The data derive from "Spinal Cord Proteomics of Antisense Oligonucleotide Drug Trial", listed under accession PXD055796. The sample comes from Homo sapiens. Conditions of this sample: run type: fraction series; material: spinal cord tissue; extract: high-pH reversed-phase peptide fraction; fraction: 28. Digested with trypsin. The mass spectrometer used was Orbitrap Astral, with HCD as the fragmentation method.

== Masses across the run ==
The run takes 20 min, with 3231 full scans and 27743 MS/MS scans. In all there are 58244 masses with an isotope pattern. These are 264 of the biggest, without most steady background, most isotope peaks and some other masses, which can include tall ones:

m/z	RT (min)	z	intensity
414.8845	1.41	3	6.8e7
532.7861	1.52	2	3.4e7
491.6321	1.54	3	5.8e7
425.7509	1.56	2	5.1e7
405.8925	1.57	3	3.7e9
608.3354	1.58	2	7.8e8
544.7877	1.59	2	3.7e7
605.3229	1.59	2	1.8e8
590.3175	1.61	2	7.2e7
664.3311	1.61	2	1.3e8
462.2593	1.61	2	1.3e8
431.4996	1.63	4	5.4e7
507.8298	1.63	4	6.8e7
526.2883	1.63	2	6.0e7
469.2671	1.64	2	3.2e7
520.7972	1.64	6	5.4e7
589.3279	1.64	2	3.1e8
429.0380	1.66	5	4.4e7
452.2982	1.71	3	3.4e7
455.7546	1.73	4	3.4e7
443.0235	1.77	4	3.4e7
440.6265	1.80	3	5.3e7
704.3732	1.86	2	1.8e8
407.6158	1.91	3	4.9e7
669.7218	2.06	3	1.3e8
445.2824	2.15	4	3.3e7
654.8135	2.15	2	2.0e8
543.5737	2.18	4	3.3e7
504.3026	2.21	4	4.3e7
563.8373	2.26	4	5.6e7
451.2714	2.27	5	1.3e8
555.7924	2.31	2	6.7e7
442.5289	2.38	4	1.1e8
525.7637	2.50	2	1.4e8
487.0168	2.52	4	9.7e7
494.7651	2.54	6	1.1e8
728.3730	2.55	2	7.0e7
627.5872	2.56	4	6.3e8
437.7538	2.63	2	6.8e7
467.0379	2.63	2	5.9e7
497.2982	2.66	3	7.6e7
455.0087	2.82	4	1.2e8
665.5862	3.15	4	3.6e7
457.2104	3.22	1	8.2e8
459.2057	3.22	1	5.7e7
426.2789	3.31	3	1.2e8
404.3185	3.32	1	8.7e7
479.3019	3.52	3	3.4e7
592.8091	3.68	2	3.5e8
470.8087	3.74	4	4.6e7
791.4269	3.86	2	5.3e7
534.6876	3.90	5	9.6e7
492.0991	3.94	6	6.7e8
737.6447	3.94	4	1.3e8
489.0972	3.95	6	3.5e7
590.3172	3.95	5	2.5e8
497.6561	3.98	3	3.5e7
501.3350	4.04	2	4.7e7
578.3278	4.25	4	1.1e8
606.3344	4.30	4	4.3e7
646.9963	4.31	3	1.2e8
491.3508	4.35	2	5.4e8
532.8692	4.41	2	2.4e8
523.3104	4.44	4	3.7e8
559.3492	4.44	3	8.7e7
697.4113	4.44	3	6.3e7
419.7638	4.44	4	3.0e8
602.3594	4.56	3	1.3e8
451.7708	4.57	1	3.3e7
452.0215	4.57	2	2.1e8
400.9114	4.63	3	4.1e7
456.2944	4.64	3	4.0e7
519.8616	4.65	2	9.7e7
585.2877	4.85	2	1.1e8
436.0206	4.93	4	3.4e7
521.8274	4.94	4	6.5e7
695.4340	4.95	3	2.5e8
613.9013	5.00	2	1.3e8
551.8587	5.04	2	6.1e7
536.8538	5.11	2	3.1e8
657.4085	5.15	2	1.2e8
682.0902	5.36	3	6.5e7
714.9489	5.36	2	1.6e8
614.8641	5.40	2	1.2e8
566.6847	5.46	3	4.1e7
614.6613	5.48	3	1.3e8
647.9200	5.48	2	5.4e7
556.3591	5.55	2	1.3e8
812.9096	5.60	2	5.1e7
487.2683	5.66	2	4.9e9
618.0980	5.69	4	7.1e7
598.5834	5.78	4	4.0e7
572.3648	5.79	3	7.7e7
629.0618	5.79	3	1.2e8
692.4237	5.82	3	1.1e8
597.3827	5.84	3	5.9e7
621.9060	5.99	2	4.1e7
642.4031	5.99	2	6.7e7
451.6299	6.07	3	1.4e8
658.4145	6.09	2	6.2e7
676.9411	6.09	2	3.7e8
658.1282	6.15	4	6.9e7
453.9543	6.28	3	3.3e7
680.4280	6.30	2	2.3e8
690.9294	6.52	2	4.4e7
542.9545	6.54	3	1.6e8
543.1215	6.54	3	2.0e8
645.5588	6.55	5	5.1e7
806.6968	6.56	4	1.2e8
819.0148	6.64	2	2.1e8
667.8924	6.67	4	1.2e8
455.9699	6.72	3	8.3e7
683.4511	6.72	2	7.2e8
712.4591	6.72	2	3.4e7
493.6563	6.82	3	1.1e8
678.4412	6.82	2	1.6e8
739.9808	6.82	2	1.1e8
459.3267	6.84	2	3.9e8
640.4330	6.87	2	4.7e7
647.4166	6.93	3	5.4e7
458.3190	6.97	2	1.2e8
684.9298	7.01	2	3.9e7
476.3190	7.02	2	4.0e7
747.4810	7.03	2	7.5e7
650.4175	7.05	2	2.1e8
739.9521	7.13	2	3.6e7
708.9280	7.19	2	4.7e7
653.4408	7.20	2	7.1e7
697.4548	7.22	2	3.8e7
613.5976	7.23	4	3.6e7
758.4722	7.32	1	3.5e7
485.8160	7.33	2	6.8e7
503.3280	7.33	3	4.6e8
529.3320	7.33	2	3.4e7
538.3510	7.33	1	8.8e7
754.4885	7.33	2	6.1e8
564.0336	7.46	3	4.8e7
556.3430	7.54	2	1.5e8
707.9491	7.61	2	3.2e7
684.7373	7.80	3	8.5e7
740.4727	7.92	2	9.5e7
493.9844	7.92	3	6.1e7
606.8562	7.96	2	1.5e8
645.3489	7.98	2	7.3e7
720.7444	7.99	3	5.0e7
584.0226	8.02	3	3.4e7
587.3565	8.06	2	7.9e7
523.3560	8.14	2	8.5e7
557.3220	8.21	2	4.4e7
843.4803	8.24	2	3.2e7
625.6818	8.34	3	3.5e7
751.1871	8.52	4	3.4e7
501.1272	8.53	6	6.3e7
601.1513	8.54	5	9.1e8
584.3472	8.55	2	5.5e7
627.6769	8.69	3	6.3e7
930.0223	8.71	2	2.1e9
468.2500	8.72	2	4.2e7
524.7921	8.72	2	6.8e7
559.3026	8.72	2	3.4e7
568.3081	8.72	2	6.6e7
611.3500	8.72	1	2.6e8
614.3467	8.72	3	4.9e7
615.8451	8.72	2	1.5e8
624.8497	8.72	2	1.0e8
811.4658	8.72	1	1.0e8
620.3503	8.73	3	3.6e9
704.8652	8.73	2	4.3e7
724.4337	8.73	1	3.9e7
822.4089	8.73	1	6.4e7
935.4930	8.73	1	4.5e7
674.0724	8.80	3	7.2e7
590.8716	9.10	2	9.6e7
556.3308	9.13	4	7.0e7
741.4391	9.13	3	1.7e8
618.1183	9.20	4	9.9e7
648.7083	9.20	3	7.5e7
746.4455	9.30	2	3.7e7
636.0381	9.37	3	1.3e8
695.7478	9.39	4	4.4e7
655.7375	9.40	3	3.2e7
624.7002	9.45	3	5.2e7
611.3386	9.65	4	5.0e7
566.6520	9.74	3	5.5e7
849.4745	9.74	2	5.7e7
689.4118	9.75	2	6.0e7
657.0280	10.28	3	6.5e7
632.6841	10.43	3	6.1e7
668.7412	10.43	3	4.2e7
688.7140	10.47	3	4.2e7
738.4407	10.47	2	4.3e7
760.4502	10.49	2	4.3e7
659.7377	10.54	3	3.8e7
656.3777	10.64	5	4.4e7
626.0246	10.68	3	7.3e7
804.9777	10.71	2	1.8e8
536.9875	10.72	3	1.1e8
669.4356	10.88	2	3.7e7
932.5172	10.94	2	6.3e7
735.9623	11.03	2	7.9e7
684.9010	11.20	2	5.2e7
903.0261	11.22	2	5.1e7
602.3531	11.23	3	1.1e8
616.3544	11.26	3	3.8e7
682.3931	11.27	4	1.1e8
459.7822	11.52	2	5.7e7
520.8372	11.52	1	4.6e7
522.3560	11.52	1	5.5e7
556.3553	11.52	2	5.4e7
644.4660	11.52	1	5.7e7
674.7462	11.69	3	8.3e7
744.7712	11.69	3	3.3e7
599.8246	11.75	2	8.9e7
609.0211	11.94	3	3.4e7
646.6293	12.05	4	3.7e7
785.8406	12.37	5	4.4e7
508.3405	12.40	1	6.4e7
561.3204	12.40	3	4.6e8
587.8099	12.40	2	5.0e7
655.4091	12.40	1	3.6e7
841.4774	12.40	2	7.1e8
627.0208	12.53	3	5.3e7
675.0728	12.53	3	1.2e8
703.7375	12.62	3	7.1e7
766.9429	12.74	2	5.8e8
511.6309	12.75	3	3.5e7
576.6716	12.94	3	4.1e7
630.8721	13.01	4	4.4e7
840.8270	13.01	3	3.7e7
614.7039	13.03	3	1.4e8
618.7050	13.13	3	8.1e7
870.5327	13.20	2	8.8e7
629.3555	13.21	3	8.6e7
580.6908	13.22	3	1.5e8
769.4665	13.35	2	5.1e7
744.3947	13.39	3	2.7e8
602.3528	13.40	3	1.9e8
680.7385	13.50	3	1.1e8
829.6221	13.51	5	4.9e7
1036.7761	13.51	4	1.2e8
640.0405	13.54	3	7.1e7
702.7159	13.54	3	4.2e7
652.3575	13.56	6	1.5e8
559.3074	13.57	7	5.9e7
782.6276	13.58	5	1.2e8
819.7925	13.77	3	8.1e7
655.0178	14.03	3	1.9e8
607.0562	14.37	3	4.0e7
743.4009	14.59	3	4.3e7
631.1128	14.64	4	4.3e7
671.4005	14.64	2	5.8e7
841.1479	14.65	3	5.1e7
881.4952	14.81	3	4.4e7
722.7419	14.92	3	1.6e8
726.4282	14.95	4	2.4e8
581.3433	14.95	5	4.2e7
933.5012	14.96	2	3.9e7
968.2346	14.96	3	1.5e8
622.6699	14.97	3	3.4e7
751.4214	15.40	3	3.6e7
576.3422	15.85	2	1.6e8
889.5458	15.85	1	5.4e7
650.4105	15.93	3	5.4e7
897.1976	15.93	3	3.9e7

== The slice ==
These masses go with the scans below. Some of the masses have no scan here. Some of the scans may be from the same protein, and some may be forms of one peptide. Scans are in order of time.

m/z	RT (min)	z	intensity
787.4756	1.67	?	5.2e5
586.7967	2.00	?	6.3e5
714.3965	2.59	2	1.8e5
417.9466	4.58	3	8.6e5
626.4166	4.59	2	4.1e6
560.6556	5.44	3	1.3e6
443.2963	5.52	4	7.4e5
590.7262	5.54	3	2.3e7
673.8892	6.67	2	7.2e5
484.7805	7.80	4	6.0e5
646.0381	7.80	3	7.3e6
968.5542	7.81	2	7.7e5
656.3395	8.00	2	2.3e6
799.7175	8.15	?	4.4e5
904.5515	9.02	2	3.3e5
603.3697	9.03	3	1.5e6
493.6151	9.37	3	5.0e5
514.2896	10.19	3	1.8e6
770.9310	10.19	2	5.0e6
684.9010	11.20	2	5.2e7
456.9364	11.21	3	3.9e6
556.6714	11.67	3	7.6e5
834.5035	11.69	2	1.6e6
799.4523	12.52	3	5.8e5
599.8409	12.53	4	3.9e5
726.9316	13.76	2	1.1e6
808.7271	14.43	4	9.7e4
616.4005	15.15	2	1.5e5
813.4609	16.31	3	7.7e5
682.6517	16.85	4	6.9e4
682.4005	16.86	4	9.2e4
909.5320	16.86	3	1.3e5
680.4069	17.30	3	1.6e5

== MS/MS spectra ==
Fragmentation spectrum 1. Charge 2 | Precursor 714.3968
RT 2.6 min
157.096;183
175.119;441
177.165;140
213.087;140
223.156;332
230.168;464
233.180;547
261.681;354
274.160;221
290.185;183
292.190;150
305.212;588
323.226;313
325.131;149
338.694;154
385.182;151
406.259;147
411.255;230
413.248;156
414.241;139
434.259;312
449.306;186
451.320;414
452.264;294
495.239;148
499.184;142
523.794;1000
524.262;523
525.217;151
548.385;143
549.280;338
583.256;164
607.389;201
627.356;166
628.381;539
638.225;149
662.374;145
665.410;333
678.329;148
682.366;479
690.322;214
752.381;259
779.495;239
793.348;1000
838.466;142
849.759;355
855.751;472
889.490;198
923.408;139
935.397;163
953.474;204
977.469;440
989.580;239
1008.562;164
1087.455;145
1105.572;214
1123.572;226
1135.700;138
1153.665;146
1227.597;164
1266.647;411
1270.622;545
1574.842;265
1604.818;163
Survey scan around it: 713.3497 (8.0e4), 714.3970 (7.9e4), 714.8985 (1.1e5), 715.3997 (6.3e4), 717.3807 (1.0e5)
Identified fragments:
- 305.212: whole tag
- 406.259: a1
- 434.259: b1
- 451.320: y1
- 549.280: b2
- 678.329: b3
- 793.348: b4
- 977.469: b6
Top hit: (+304.21)-EDEDIAK(+304.21) (0.90)

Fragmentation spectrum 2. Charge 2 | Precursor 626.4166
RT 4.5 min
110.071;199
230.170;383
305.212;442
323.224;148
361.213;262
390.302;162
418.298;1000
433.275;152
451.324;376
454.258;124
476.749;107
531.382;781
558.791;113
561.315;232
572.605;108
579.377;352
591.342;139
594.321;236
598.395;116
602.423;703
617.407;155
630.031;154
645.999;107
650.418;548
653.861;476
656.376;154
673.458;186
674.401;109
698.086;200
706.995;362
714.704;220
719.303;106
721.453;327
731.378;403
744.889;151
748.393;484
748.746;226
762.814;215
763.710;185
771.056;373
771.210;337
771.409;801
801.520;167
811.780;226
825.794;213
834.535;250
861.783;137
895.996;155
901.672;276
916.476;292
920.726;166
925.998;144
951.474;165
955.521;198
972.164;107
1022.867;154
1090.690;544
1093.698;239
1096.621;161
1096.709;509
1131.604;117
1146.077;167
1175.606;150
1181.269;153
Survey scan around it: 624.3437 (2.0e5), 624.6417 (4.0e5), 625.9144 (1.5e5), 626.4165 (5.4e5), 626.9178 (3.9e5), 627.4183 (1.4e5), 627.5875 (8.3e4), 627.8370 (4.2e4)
Identified fragments:
- 305.212: whole tag
- 390.302: a1
- 418.298: b1
- 451.324: y1
- 531.382: b2
- 579.377: y3
- 602.423: b3
- 617.407: precursor-H2O(2+)
- 650.418: y4
- 673.458: b4
- 721.453: y5
- 801.520: b6
- 834.535: y6
Top hit: (+304.21)-LLAAAGK(+304.21) (0.98)

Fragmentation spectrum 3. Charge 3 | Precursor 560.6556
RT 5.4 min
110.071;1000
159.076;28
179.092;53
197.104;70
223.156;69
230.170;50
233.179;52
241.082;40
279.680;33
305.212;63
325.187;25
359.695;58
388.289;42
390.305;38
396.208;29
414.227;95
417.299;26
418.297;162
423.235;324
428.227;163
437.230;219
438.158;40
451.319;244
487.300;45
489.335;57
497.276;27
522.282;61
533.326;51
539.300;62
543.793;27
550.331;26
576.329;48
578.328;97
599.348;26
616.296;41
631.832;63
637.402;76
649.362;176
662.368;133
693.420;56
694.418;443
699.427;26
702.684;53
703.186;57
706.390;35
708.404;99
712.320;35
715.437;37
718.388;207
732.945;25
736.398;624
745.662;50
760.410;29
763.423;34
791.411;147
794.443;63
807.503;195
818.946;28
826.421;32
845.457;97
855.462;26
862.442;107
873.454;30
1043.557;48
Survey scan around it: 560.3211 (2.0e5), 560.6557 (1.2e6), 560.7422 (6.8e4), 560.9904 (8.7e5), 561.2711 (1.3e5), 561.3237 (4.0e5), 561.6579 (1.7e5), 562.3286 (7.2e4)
Identified fragments:
- 110.071: immonium H
- 159.076: internal AS
- 305.212: whole tag
- 390.305: a1
- 418.297: b1
- 428.227: b5-H2O(2+)
- 437.230: b5(2+)
- 451.319: y1
- 522.282: b7(2+)
- 550.331: a2
- 578.328: b2
- 631.832: y8(2+)
- 637.402: y2
- 649.362: b3
- 694.418: y3
- 708.404: a4
- 718.388: b4-H2O
- 736.398: b4
- 807.503: y4
- 845.457: a5
- 873.454: b5
- 1043.557: b7
Top hit: (+304.21)-IC(+57.02)ASHIGWK(+304.21) (0.99)

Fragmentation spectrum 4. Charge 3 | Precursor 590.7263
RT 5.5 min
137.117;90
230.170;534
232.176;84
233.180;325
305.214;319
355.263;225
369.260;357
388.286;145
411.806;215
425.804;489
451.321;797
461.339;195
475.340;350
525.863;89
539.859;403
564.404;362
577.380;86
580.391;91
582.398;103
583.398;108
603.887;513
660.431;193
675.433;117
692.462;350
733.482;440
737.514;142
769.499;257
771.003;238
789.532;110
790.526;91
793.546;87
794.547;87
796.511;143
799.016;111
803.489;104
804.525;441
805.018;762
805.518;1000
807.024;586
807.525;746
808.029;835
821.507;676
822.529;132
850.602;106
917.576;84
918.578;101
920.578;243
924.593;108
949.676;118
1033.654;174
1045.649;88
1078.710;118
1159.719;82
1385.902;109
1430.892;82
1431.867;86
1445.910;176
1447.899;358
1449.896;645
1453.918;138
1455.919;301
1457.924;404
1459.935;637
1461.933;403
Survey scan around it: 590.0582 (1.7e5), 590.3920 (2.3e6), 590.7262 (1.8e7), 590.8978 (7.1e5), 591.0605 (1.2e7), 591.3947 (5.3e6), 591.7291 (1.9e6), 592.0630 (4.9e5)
Identified fragments:
- 305.214: whole tag
- 369.260: b1(2+)
- 425.804: b2(2+)
- 451.321: y1
- 475.340: b3(2+)
- 539.859: b4(2+)
- 564.404: y2
- 603.887: b5(2+)
- 660.431: b6(2+)
- 675.433: y3-NH3
- 692.462: y3
- 737.514: b1
- 803.489: y4-H2O
- 821.507: y4
- 850.602: b2
- 920.578: y5
- 949.676: b3
- 1033.654: y6
- 1078.710: b4
Top hit: (+304.21)-K(+304.21)LVEQLK(+304.21) (0.99)

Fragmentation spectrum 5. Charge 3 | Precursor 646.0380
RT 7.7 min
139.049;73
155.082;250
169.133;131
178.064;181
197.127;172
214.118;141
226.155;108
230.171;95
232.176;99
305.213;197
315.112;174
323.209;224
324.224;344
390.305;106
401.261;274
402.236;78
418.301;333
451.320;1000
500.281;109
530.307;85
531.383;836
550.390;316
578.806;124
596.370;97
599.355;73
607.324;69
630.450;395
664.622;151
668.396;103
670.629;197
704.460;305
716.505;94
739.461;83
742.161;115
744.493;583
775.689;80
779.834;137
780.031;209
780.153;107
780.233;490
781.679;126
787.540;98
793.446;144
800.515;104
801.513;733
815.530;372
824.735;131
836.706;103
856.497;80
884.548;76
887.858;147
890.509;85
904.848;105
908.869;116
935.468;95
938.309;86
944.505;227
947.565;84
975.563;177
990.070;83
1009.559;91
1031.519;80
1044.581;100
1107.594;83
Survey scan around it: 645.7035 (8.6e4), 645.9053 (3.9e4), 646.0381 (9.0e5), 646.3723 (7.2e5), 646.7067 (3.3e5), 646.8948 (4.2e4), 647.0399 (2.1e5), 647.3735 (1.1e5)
Identified fragments:
- 155.082: internal PG
- 169.133: internal PV-CO
- 197.127: internal PV
- 214.118: internal VN
- 305.213: whole tag
- 315.112: internal C(+57.02)PG
- 324.224: y3(2+)
- 390.305: a1
- 401.261: y5(2+)
- 418.301: b1
- 451.320: y1
- 531.383: b2
- 550.390: y2
- 630.450: b3
- 704.460: y4
- 744.493: b4
- 787.540: a5
- 801.513: y5
- 815.530: b5
- 947.565: a6
- 975.563: b6
Top hit: (+304.21)-ILVNAC(+57.02)C(+57.02)PGPVK(+304.21) (0.99)

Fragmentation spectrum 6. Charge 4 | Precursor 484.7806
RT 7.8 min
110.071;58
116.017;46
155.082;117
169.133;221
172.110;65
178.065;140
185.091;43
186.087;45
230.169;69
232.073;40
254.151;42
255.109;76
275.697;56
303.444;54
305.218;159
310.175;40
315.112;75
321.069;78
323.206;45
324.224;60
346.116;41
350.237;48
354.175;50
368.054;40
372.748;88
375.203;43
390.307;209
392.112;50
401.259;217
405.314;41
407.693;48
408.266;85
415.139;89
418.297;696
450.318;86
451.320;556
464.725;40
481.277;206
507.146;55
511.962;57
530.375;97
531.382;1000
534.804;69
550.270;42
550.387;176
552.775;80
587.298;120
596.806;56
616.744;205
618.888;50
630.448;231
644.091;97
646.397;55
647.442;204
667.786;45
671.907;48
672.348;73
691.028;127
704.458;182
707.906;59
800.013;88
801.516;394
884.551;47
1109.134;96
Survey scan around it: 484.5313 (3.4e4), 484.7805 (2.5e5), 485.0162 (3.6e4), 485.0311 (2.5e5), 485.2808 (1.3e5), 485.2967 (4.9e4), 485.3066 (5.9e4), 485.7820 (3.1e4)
Same neutral mass as scan 5, in a different charge state and at about the same time. Shared peaks include scan 5's b2, b3, y1, y2, y3(2+), y4, y5 and y5(2+).
Identified fragments:
- 155.082: internal PG
- 186.087: internal NA
- 232.073: internal AC(+57.02)
- 254.151: internal GPV
- 275.697: y2(2+)
- 315.112: internal C(+57.02)PG
- 321.069: internal C(+57.02)C(+57.02)
- 324.224: y3(2+)
- 346.116: internal NAC(+57.02)
- 390.307: a1
- 401.259: y5(2+)
- 418.297: b1
- 451.320: y1
- 481.277: y6(2+)
- 531.382: b2
- 550.387: y2
- 552.775: y7-NH3(2+)
- 596.806: y8(2+)
- 630.448: b3
- 647.442: y3
- 704.458: y4
- 801.516: y5
Top hit: (+304.21)-ILVNAC(+57.02)C(+57.02)PGPVK(+304.21) (0.99)

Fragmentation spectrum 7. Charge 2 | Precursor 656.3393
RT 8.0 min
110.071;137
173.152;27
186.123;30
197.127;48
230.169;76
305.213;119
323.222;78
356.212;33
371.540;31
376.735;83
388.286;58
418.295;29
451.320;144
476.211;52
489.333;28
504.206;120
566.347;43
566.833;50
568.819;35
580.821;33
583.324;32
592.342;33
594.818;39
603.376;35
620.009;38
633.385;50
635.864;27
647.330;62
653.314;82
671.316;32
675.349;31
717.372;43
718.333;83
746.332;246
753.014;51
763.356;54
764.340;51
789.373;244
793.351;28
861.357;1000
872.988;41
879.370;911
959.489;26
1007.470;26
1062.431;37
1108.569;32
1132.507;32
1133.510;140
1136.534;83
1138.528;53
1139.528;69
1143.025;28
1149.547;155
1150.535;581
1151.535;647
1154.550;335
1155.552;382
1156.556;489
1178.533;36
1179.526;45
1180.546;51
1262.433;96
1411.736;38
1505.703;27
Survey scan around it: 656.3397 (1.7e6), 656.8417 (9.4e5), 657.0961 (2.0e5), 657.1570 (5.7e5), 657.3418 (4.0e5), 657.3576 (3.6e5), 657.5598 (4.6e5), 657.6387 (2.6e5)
Identified fragments: none made
Top hit: unidentified

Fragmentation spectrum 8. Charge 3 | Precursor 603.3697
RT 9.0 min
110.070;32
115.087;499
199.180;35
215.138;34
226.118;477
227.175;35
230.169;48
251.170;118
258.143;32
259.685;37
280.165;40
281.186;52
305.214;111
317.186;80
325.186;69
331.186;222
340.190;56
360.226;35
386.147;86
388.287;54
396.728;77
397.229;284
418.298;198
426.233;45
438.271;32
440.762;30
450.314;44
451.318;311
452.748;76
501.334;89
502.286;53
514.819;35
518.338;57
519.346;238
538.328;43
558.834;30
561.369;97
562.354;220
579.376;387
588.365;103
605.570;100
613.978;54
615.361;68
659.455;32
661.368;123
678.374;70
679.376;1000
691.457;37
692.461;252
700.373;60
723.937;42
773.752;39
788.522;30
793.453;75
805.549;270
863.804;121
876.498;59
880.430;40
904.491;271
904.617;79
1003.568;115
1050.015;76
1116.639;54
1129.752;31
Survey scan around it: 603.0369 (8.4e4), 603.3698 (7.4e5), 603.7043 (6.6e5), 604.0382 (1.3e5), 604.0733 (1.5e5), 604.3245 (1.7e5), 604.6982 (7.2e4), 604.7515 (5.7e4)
Identified fragments:
- 199.180: internal LI-CO
- 226.118: internal PQ
- 227.175: internal LI
- 305.214: whole tag
- 325.186: internal PQV
- 386.147: internal C(+57.02)PQ
- 418.298: b1
- 438.271: internal PQVL
- 451.318: y1
- 501.334: b2-H2O
- 519.346: b2
- 561.369: y2-H2O
- 562.354: y2-NH3
- 579.376: y2
- 661.368: b3-H2O
- 679.376: b3
- 692.461: y3
- 788.522: y4-NH3
- 805.549: y4
- 876.498: a5
- 904.491: b5
- 904.617: y5
- 1003.568: b6
- 1116.639: b7
Top hit: (+304.21)-ITC(+57.02)PQVLIQK(+304.21) (0.99)

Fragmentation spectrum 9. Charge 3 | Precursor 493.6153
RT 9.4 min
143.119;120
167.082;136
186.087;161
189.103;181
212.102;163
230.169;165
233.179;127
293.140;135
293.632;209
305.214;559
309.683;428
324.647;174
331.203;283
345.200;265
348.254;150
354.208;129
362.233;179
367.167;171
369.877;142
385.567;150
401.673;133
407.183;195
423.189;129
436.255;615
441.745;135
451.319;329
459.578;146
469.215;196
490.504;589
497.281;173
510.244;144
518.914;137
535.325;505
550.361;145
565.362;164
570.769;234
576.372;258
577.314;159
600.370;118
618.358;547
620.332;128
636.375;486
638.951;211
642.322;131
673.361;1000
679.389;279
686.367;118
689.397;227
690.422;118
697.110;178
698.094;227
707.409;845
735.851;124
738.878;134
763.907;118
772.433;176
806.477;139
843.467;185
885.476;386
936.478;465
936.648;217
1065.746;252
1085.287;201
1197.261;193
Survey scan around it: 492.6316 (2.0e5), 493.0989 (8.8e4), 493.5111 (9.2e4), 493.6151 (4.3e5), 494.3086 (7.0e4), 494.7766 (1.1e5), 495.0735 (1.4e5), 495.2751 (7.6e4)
Identified fragments:
- 305.214: whole tag
- 436.255: b1
- 497.281: y5-H2O
- 535.325: b2
- 618.358: b3-H2O
- 636.375: b3
- 673.361: y7
- 689.397: b4-H2O
- 707.409: b4
- 772.433: y8
- 806.477: b5
- 843.467: y9
Top hit: (+304.21)-MVTAVASALS(-18.01)SR (0.20) / (+304.21)-MVTAVAS(-18.01)ALSSR (0.15) / anything else (0.65)
Too few site-determining ions to place the modification firmly.

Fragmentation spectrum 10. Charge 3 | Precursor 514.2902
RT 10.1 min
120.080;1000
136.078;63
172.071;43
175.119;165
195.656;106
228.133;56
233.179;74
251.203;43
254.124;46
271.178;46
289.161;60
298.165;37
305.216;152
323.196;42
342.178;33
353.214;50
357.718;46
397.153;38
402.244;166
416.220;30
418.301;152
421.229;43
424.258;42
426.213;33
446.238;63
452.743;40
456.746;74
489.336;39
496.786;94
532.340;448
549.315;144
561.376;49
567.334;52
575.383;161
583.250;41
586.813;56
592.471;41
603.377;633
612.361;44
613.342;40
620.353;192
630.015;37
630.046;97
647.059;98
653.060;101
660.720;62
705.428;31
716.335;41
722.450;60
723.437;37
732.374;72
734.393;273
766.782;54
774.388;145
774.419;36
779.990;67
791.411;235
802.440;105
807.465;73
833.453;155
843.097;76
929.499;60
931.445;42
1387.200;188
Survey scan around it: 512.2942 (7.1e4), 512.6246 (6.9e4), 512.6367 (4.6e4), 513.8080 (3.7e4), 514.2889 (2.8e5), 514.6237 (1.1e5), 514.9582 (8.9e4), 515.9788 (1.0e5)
Identified fragments:
- 120.080: immonium F
- 172.071: internal GN
- 175.119: y1
- 228.133: internal LN
- 289.161: y2
- 305.216: whole tag
- 402.244: y3
- 418.301: b1
- 446.238: internal NAFL
- 532.340: b2
- 549.315: y4
- 575.383: a3
- 603.377: b3
- 620.353: y5
- 734.393: y6
- 774.388: y7-NH3
- 791.411: y7
- 807.465: b5
Top hit: (+304.21)-LNAFGNAFLNR (0.99)

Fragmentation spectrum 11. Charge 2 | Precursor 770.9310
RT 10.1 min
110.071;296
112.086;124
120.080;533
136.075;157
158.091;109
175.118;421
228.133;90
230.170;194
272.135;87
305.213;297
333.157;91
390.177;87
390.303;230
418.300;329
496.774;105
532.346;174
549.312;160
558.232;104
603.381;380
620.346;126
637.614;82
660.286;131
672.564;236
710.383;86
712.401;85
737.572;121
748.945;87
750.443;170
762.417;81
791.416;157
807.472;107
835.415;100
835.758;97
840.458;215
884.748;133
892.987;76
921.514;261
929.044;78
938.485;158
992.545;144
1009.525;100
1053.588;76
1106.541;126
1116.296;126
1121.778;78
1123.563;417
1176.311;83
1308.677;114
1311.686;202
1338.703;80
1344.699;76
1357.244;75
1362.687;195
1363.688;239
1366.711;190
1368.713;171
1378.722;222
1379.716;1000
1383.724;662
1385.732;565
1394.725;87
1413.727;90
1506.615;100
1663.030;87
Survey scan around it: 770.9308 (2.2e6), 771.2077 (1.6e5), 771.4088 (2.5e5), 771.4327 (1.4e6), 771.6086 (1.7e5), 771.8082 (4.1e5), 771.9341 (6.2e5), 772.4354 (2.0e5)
Same neutral mass as scan 10, in a different charge state and at about the same time. The peaks in common include that scan's b1, b2, b3, b5, y1, y4, y5 and y7.
Identified fragments:
- 112.086: immonium R-NH3
- 120.080: immonium F
- 158.091: y1-NH3
- 175.118: y1
- 272.135: y2-NH3
- 305.213: whole tag
- 333.157: internal NAF
- 390.177: internal NAFG
- 390.303: a1
- 418.300: b1
- 532.346: b2
- 549.312: y4
- 603.381: b3
- 620.346: y5
- 750.443: b4
- 762.417: precursor-NH3(2+)
- 791.416: y7
- 807.472: b5
- 921.514: b6
- 938.485: y8
- 992.545: b7
- 1009.525: y9
- 1106.541: y10-NH3
- 1123.563: y10
Top hit: (+304.21)-LNAFGNAFLNR (0.99)

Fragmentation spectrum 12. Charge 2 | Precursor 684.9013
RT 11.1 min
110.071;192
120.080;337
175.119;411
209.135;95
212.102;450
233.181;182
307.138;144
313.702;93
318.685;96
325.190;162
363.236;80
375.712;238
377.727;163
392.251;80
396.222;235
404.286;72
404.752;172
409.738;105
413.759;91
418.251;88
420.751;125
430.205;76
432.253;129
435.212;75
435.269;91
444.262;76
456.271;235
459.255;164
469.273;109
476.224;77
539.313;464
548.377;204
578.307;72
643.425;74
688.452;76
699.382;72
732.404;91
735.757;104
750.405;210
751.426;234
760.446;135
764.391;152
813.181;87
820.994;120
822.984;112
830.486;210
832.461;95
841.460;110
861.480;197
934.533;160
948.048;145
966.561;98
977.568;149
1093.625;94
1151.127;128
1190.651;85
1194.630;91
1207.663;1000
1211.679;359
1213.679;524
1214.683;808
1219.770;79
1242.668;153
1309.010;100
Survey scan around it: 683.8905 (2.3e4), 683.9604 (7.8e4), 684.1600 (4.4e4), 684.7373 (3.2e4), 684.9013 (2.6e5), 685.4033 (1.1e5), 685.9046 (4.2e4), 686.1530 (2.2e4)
Identified fragments:
- 120.080: immonium F
- 175.119: y1
- 392.251: b1
- 396.222: internal PNLA
- 418.251: y3-NH3
- 435.269: y3
- 539.313: b2
- 732.404: b4-H2O
- 750.405: b4
- 830.486: y7
- 934.533: b6
- 977.568: y8
Top hit: (+304.21)-SFPNLAFIR (0.99)

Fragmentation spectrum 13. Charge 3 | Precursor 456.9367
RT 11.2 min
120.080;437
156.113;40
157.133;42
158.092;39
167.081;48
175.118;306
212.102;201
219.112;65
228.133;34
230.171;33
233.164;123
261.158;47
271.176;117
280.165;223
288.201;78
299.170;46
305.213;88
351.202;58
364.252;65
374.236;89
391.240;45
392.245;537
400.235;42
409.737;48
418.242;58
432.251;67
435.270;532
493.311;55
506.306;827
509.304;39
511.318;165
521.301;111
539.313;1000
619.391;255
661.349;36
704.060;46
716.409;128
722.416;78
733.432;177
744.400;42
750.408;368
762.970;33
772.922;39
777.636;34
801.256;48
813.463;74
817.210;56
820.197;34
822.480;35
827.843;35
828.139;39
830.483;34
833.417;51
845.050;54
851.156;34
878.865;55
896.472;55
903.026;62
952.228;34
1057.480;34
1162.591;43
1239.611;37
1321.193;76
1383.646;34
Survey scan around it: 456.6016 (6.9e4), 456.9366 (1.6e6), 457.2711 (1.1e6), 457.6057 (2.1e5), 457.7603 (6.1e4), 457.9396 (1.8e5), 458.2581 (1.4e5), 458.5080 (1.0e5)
The same neutral mass as scan 12, in a different charge state and at about the same time. Shared peaks include that scan's b1, b2, b4, y1, y3 and y7.
Identified fragments:
- 120.080: immonium F
- 158.092: y1-NH3
- 175.118: y1
- 212.102: internal PN
- 219.112: internal AF
- 228.133: internal NL
- 233.164: internal FI-CO
- 261.158: internal FI
- 271.176: y2-NH3
- 288.201: y2
- 299.170: internal NLA
- 305.213: whole tag
- 364.252: a1
- 392.245: b1
- 418.242: y3-NH3
- 435.270: y3
- 506.306: y4
- 511.318: a2
- 521.301: b2-H2O
- 539.313: b2
- 619.391: y5
- 716.409: y6-NH3
- 722.416: a4
- 733.432: y6
- 750.408: b4
- 813.463: y7-NH3
- 830.483: y7
Top hit: (+304.21)-SFPNLAFIR (0.99)

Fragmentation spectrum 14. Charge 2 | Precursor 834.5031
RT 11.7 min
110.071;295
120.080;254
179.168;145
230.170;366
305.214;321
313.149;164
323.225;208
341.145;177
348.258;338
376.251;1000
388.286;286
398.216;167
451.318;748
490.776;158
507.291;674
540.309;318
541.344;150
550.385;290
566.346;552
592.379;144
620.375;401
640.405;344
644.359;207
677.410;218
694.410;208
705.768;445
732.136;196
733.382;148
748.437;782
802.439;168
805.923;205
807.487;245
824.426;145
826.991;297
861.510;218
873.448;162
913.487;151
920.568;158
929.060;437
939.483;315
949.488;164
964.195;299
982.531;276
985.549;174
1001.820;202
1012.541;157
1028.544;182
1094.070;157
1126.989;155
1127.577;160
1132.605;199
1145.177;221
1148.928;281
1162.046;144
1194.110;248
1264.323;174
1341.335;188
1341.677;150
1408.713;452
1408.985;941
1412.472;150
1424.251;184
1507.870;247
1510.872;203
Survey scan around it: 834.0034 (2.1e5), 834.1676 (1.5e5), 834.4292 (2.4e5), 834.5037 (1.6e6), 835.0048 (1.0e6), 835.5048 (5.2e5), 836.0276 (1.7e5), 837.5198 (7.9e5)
Identified fragments:
- 305.214: whole tag
- 348.258: a1
- 376.251: b1
- 451.318: y1
- 507.291: b2
- 566.346: y2
- 592.379: a3
- 620.375: b3
- 694.410: y3
- 748.437: b4
- 807.487: y4
- 861.510: b5
- 920.568: y5
Top hit: (+304.21)-AMLQLLQDK(+304.21) (0.99)

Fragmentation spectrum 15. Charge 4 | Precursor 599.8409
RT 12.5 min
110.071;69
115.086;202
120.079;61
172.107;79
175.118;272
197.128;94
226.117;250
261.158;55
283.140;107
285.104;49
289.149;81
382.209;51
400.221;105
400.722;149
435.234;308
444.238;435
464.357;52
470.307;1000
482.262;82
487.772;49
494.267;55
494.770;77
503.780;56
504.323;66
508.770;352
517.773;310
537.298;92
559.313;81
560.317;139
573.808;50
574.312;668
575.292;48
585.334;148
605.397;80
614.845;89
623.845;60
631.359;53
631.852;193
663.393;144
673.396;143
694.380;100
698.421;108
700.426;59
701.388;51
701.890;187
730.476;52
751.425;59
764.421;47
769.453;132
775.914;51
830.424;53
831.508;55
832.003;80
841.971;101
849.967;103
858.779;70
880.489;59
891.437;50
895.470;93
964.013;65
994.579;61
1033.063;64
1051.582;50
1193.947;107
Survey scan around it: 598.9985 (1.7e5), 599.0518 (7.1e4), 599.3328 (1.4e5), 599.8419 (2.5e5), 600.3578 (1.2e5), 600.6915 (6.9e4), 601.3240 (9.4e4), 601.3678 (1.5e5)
Identified fragments:
- 110.071: immonium H
- 120.079: immonium F
- 175.118: y1
- 197.128: internal PV
- 226.117: internal PQ
- 261.158: internal FL
- 283.140: internal GPQ
- 382.209: internal VGPQ
- 400.722: b5(2+)
- 435.234: b6-H2O(2+)
- 444.238: b6(2+)
- 470.307: y4
- 508.770: b7-H2O(2+)
- 517.773: b7(2+)
- 574.312: b8(2+)
- 585.334: y5
- 614.845: b9-H2O(2+)
- 623.845: b9(2+)
- 663.393: b4
- 698.421: y6
- 701.890: b11(2+)
- 769.453: y7
- 849.967: b14(2+)
- 880.489: y8-NH3
- 964.013: b16(2+)
- 994.579: y9
- 1051.582: y10
Top hit: (+304.21)-AVGMHSFLVVGPQALDPVVR (0.99)

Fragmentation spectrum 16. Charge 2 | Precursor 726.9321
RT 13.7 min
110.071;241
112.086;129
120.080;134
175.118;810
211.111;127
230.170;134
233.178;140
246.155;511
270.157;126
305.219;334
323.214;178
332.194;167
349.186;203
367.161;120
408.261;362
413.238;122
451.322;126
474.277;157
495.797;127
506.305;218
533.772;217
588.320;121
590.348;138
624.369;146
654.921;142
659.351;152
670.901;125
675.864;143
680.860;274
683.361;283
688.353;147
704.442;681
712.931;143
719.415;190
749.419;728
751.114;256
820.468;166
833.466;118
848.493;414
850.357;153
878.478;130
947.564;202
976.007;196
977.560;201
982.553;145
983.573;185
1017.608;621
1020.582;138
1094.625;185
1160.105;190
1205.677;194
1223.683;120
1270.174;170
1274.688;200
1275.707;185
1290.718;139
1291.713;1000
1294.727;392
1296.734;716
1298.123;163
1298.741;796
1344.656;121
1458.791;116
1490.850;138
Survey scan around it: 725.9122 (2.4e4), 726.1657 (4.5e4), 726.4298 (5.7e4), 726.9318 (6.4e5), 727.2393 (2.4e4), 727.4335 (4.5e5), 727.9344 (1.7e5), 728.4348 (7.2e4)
Identified fragments:
- 112.086: immonium R-NH3
- 120.080: immonium F
- 175.118: y1
- 246.155: y2
- 332.194: internal FLA
- 408.261: a1
- 413.238: internal ALEV
- 506.305: y4
- 704.442: y6
- 749.419: b4
- 848.493: b5
- 947.564: b6
- 1017.608: y9
- 1094.625: b7
Top hit: (+304.21)-MALEVVFLAR (0.99)

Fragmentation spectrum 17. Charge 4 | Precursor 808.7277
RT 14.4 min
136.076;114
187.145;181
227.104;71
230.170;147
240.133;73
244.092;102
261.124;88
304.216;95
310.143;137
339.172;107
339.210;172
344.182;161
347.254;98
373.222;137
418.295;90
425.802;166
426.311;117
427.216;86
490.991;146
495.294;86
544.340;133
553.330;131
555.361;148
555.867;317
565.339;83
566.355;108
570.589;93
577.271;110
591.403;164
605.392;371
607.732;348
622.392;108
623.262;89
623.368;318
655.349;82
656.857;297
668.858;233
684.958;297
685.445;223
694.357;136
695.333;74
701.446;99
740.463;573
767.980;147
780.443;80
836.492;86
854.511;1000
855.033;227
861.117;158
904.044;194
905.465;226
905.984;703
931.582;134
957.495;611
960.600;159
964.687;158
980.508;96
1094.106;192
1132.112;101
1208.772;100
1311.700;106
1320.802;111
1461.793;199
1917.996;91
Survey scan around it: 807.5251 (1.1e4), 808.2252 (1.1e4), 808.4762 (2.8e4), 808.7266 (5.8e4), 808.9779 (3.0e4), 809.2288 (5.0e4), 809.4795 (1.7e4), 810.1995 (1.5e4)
Identified fragments:
- 136.076: immonium Y
- 418.295: b1
- 425.802: b2(2+)
- 555.867: b4(2+)
- 566.355: y2
- 605.392: b5(2+)
- 623.368: y3
- 740.463: b8(2+)
- 854.511: b10(2+)
- 904.044: b11(2+)
- 960.600: b12(2+)
- 1311.700: y9
Top hit: (+304.21)-LK(+304.21)PYVAAQLDVLPETFTLGDK(+304.21) selected as M+1 (0.99)

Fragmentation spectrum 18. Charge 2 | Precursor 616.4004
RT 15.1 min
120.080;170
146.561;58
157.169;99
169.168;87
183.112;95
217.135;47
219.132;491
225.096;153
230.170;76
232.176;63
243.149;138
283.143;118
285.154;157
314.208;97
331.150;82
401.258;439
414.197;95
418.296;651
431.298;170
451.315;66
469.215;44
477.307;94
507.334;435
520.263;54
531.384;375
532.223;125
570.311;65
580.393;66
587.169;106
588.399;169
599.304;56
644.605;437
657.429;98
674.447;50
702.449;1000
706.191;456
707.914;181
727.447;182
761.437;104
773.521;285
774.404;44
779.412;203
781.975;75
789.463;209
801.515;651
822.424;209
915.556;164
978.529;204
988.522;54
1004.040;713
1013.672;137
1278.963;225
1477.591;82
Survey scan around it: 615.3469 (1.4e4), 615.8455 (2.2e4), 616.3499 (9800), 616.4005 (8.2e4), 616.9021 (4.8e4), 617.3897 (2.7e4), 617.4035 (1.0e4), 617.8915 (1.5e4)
Identified fragments:
- 219.132: y2
- 285.154: internal LGN
- 314.208: internal LVT
- 418.296: b1
- 531.384: b2
- 588.399: b3
- 674.447: a4
- 702.449: b4
- 773.521: a5
- 801.515: b5
- 1013.672: b7
Top hit: (+304.21)-LLGNVLVTV (0.99)

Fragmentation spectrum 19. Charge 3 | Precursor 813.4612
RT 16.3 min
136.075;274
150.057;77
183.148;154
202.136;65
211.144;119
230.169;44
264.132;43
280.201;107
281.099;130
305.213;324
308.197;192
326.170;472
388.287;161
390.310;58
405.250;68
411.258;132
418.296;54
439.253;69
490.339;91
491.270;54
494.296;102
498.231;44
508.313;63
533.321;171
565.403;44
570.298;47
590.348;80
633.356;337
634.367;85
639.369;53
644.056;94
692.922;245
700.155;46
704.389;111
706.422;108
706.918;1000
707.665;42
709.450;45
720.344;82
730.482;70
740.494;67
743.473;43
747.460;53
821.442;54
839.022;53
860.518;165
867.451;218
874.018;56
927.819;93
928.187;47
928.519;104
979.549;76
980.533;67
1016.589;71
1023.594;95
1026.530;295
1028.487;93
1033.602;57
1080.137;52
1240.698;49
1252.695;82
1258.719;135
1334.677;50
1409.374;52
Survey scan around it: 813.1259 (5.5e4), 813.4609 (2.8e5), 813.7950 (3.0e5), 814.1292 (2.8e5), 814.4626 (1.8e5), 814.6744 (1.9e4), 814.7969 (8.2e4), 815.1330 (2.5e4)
Identified fragments:
- 136.075: immonium Y
- 150.057: y1
- 281.099: y2
- 305.213: whole tag
- 308.197: internal PPI
- 326.170: internal PLD
- 405.250: internal PPIP
- 418.296: b1
- 439.253: internal IPLD
- 533.321: b2
- 570.298: internal PLDLM
- 590.348: b3
- 633.356: internal PPIPLD
- 704.389: b4
- 706.918: b7(2+)
- 709.450: internal YLK(+304.21)
- 740.494: internal LK(+304.21)PP
- 860.518: b10(2+)
- 867.451: b5
- 980.533: b6
- 1026.530: y9
Top hit: (+304.21)-LDGNYLK(+304.21)PPIPLDLMM (0.99)

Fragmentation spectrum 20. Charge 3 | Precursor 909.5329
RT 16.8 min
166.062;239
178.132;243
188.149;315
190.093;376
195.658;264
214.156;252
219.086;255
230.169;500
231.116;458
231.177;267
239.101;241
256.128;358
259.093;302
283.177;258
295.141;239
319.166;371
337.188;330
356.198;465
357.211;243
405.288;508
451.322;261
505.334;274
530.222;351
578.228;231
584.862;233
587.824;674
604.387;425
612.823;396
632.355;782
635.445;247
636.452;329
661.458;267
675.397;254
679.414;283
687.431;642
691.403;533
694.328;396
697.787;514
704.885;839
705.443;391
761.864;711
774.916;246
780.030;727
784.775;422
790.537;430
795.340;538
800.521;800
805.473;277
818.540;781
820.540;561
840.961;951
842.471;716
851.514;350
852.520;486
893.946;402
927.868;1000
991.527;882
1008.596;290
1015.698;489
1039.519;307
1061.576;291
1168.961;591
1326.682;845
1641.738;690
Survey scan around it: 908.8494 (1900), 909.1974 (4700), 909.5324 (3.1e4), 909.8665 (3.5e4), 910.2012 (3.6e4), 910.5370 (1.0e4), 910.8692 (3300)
Identified fragments:
- 451.322: y1
- 505.334: b2
- 635.445: y3
- 687.431: b4-H2O
- 705.443: b4
- 790.537: a5
- 800.521: b5-H2O
- 818.540: b5
- 840.961: y12-NH3(2+)
- 851.514: y5
Top hit: (+304.21)-SLLSIPNTDYIQLLSEIAK(+304.21) (0.90)

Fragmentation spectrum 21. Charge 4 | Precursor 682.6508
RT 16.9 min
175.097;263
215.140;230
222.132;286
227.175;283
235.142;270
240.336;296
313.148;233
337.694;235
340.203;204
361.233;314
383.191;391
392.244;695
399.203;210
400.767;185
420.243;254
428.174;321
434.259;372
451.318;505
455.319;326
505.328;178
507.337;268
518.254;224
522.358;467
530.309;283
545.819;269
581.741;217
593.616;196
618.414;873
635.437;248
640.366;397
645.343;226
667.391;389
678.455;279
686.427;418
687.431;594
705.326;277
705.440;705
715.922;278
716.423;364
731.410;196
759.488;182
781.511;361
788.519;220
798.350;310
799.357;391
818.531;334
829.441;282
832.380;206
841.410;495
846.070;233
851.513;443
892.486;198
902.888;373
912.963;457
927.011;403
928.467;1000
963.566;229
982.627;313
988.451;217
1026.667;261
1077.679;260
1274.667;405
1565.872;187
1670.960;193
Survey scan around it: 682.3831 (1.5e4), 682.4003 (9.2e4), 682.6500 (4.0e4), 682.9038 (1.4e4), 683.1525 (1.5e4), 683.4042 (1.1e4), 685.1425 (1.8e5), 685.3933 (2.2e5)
Identified fragments:
- 313.148: internal PNT
- 392.244: b1
- 428.174: internal PNTD
- 451.318: y1
- 505.328: b2
- 522.358: y2
- 618.414: b3
- 635.437: y3
- 687.431: b4-H2O
- 705.440: b4
- 818.531: b5
- 851.513: y5
- 1077.679: y7
Top hit: (+304.21)-SLLSIPNTDYIQLLSEIAK(+304.21) selected as M+1 (0.98)

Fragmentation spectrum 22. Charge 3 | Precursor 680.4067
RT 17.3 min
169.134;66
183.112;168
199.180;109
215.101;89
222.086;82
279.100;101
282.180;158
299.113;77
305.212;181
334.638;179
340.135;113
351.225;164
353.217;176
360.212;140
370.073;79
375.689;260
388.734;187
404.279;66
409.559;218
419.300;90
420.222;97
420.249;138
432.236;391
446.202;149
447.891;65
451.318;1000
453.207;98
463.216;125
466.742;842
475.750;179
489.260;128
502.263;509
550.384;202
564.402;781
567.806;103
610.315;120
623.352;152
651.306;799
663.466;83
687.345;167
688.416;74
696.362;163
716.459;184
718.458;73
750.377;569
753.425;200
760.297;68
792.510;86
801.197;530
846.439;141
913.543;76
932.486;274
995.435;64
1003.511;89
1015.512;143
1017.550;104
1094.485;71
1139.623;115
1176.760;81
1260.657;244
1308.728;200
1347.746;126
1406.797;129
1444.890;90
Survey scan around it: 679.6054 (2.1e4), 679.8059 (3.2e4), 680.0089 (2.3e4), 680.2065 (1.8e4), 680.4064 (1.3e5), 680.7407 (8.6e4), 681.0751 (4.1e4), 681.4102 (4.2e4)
Identified fragments:
- 305.212: whole tag
- 451.318: y1
- 564.402: y2
- 651.306: b3
- 750.377: b4
- 792.510: y4
- 932.486: b6-H2O
- 1003.511: b7-H2O
- 1176.760: y8
Top hit: (+304.21)-DC(+57.02)AVLSAIIDLIK(+304.21) (0.99)

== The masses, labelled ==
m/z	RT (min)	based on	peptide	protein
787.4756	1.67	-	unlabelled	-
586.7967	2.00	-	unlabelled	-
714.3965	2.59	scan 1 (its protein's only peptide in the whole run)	(+304.21)-EDEDIAK(+304.21)	STAM2 (rests on one peptide)
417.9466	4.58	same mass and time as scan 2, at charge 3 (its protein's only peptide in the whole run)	(+304.21)-LLAAAGK(+304.21)	ANKRD30B (or a close relative) (rests on one peptide)
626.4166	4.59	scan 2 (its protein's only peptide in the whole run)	(+304.21)-LLAAAGK(+304.21)	ANKRD30B (or a close relative) (rests on one peptide)
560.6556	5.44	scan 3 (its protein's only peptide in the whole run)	(+304.21)-IC(+57.02)ASHIGWK(+304.21)	CRBN (rests on one peptide)
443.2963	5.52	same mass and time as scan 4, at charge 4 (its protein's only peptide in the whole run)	(+304.21)-K(+304.21)LVEQLK(+304.21)	PHKA2 (or a close relative) (rests on one peptide)
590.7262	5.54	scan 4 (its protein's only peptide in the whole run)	(+304.21)-K(+304.21)LVEQLK(+304.21)	PHKA2 (or a close relative) (rests on one peptide)
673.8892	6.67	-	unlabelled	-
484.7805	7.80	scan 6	(+304.21)-ILVNAC(+57.02)C(+57.02)PGPVK(+304.21)	CBR3
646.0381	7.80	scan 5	(+304.21)-ILVNAC(+57.02)C(+57.02)PGPVK(+304.21)	CBR3
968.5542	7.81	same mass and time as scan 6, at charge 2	(+304.21)-ILVNAC(+57.02)C(+57.02)PGPVK(+304.21)	CBR3
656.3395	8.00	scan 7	unlabelled	-
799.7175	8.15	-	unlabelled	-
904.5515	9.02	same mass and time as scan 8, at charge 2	(+304.21)-ITC(+57.02)PQVLIQK(+304.21)	UBR1
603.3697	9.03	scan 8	(+304.21)-ITC(+57.02)PQVLIQK(+304.21)	UBR1
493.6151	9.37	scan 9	(+304.21)-MVTAVASALS(-18.01)SR (only a guess)	HBG1 (or a close relative), if the peptide is right
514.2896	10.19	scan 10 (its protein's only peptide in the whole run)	(+304.21)-LNAFGNAFLNR	EHD3 (or a close relative) (rests on one peptide)
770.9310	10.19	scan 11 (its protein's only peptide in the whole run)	(+304.21)-LNAFGNAFLNR	EHD3 (or a close relative) (rests on one peptide)
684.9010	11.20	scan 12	(+304.21)-SFPNLAFIR	PRELP
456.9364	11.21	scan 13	(+304.21)-SFPNLAFIR	PRELP
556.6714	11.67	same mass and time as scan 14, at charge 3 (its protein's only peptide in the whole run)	(+304.21)-AMLQLLQDK(+304.21)	MX1 (rests on one peptide)
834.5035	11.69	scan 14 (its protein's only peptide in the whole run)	(+304.21)-AMLQLLQDK(+304.21)	MX1 (rests on one peptide)
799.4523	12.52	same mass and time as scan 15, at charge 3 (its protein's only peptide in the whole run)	(+304.21)-AVGMHSFLVVGPQALDPVVR	HDHD3 (rests on one peptide)
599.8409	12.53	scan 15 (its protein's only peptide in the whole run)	(+304.21)-AVGMHSFLVVGPQALDPVVR	HDHD3 (rests on one peptide)
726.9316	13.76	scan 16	(+304.21)-MALEVVFLAR	AGRN
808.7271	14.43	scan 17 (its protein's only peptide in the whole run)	(+304.21)-LK(+304.21)PYVAAQLDVLPETFTLGDK(+304.21) selected as M+1	PTPRF (rests on one peptide)
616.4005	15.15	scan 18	(+304.21)-LLGNVLVTV	HBG1 (or a close relative)
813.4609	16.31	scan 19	(+304.21)-LDGNYLK(+304.21)PPIPLDLMM	PRELP
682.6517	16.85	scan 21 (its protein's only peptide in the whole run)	(+304.21)-SLLSIPNTDYIQLLSEIAK(+304.21) selected as M+1	PRKRA (rests on one peptide)
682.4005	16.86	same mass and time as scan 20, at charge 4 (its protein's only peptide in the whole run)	(+304.21)-SLLSIPNTDYIQLLSEIAK(+304.21)	PRKRA (rests on one peptide)
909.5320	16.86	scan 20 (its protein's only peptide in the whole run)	(+304.21)-SLLSIPNTDYIQLLSEIAK(+304.21)	PRKRA (rests on one peptide)
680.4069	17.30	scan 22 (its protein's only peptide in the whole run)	(+304.21)-DC(+57.02)AVLSAIIDLIK(+304.21)	DHX36 (rests on one peptide)

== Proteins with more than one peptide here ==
- Scans 12, 13 and 19: 2 peptides of Prolargin (PRELP, P51888). These scans cover residues 264-272 and 357-372 of its 382 residues.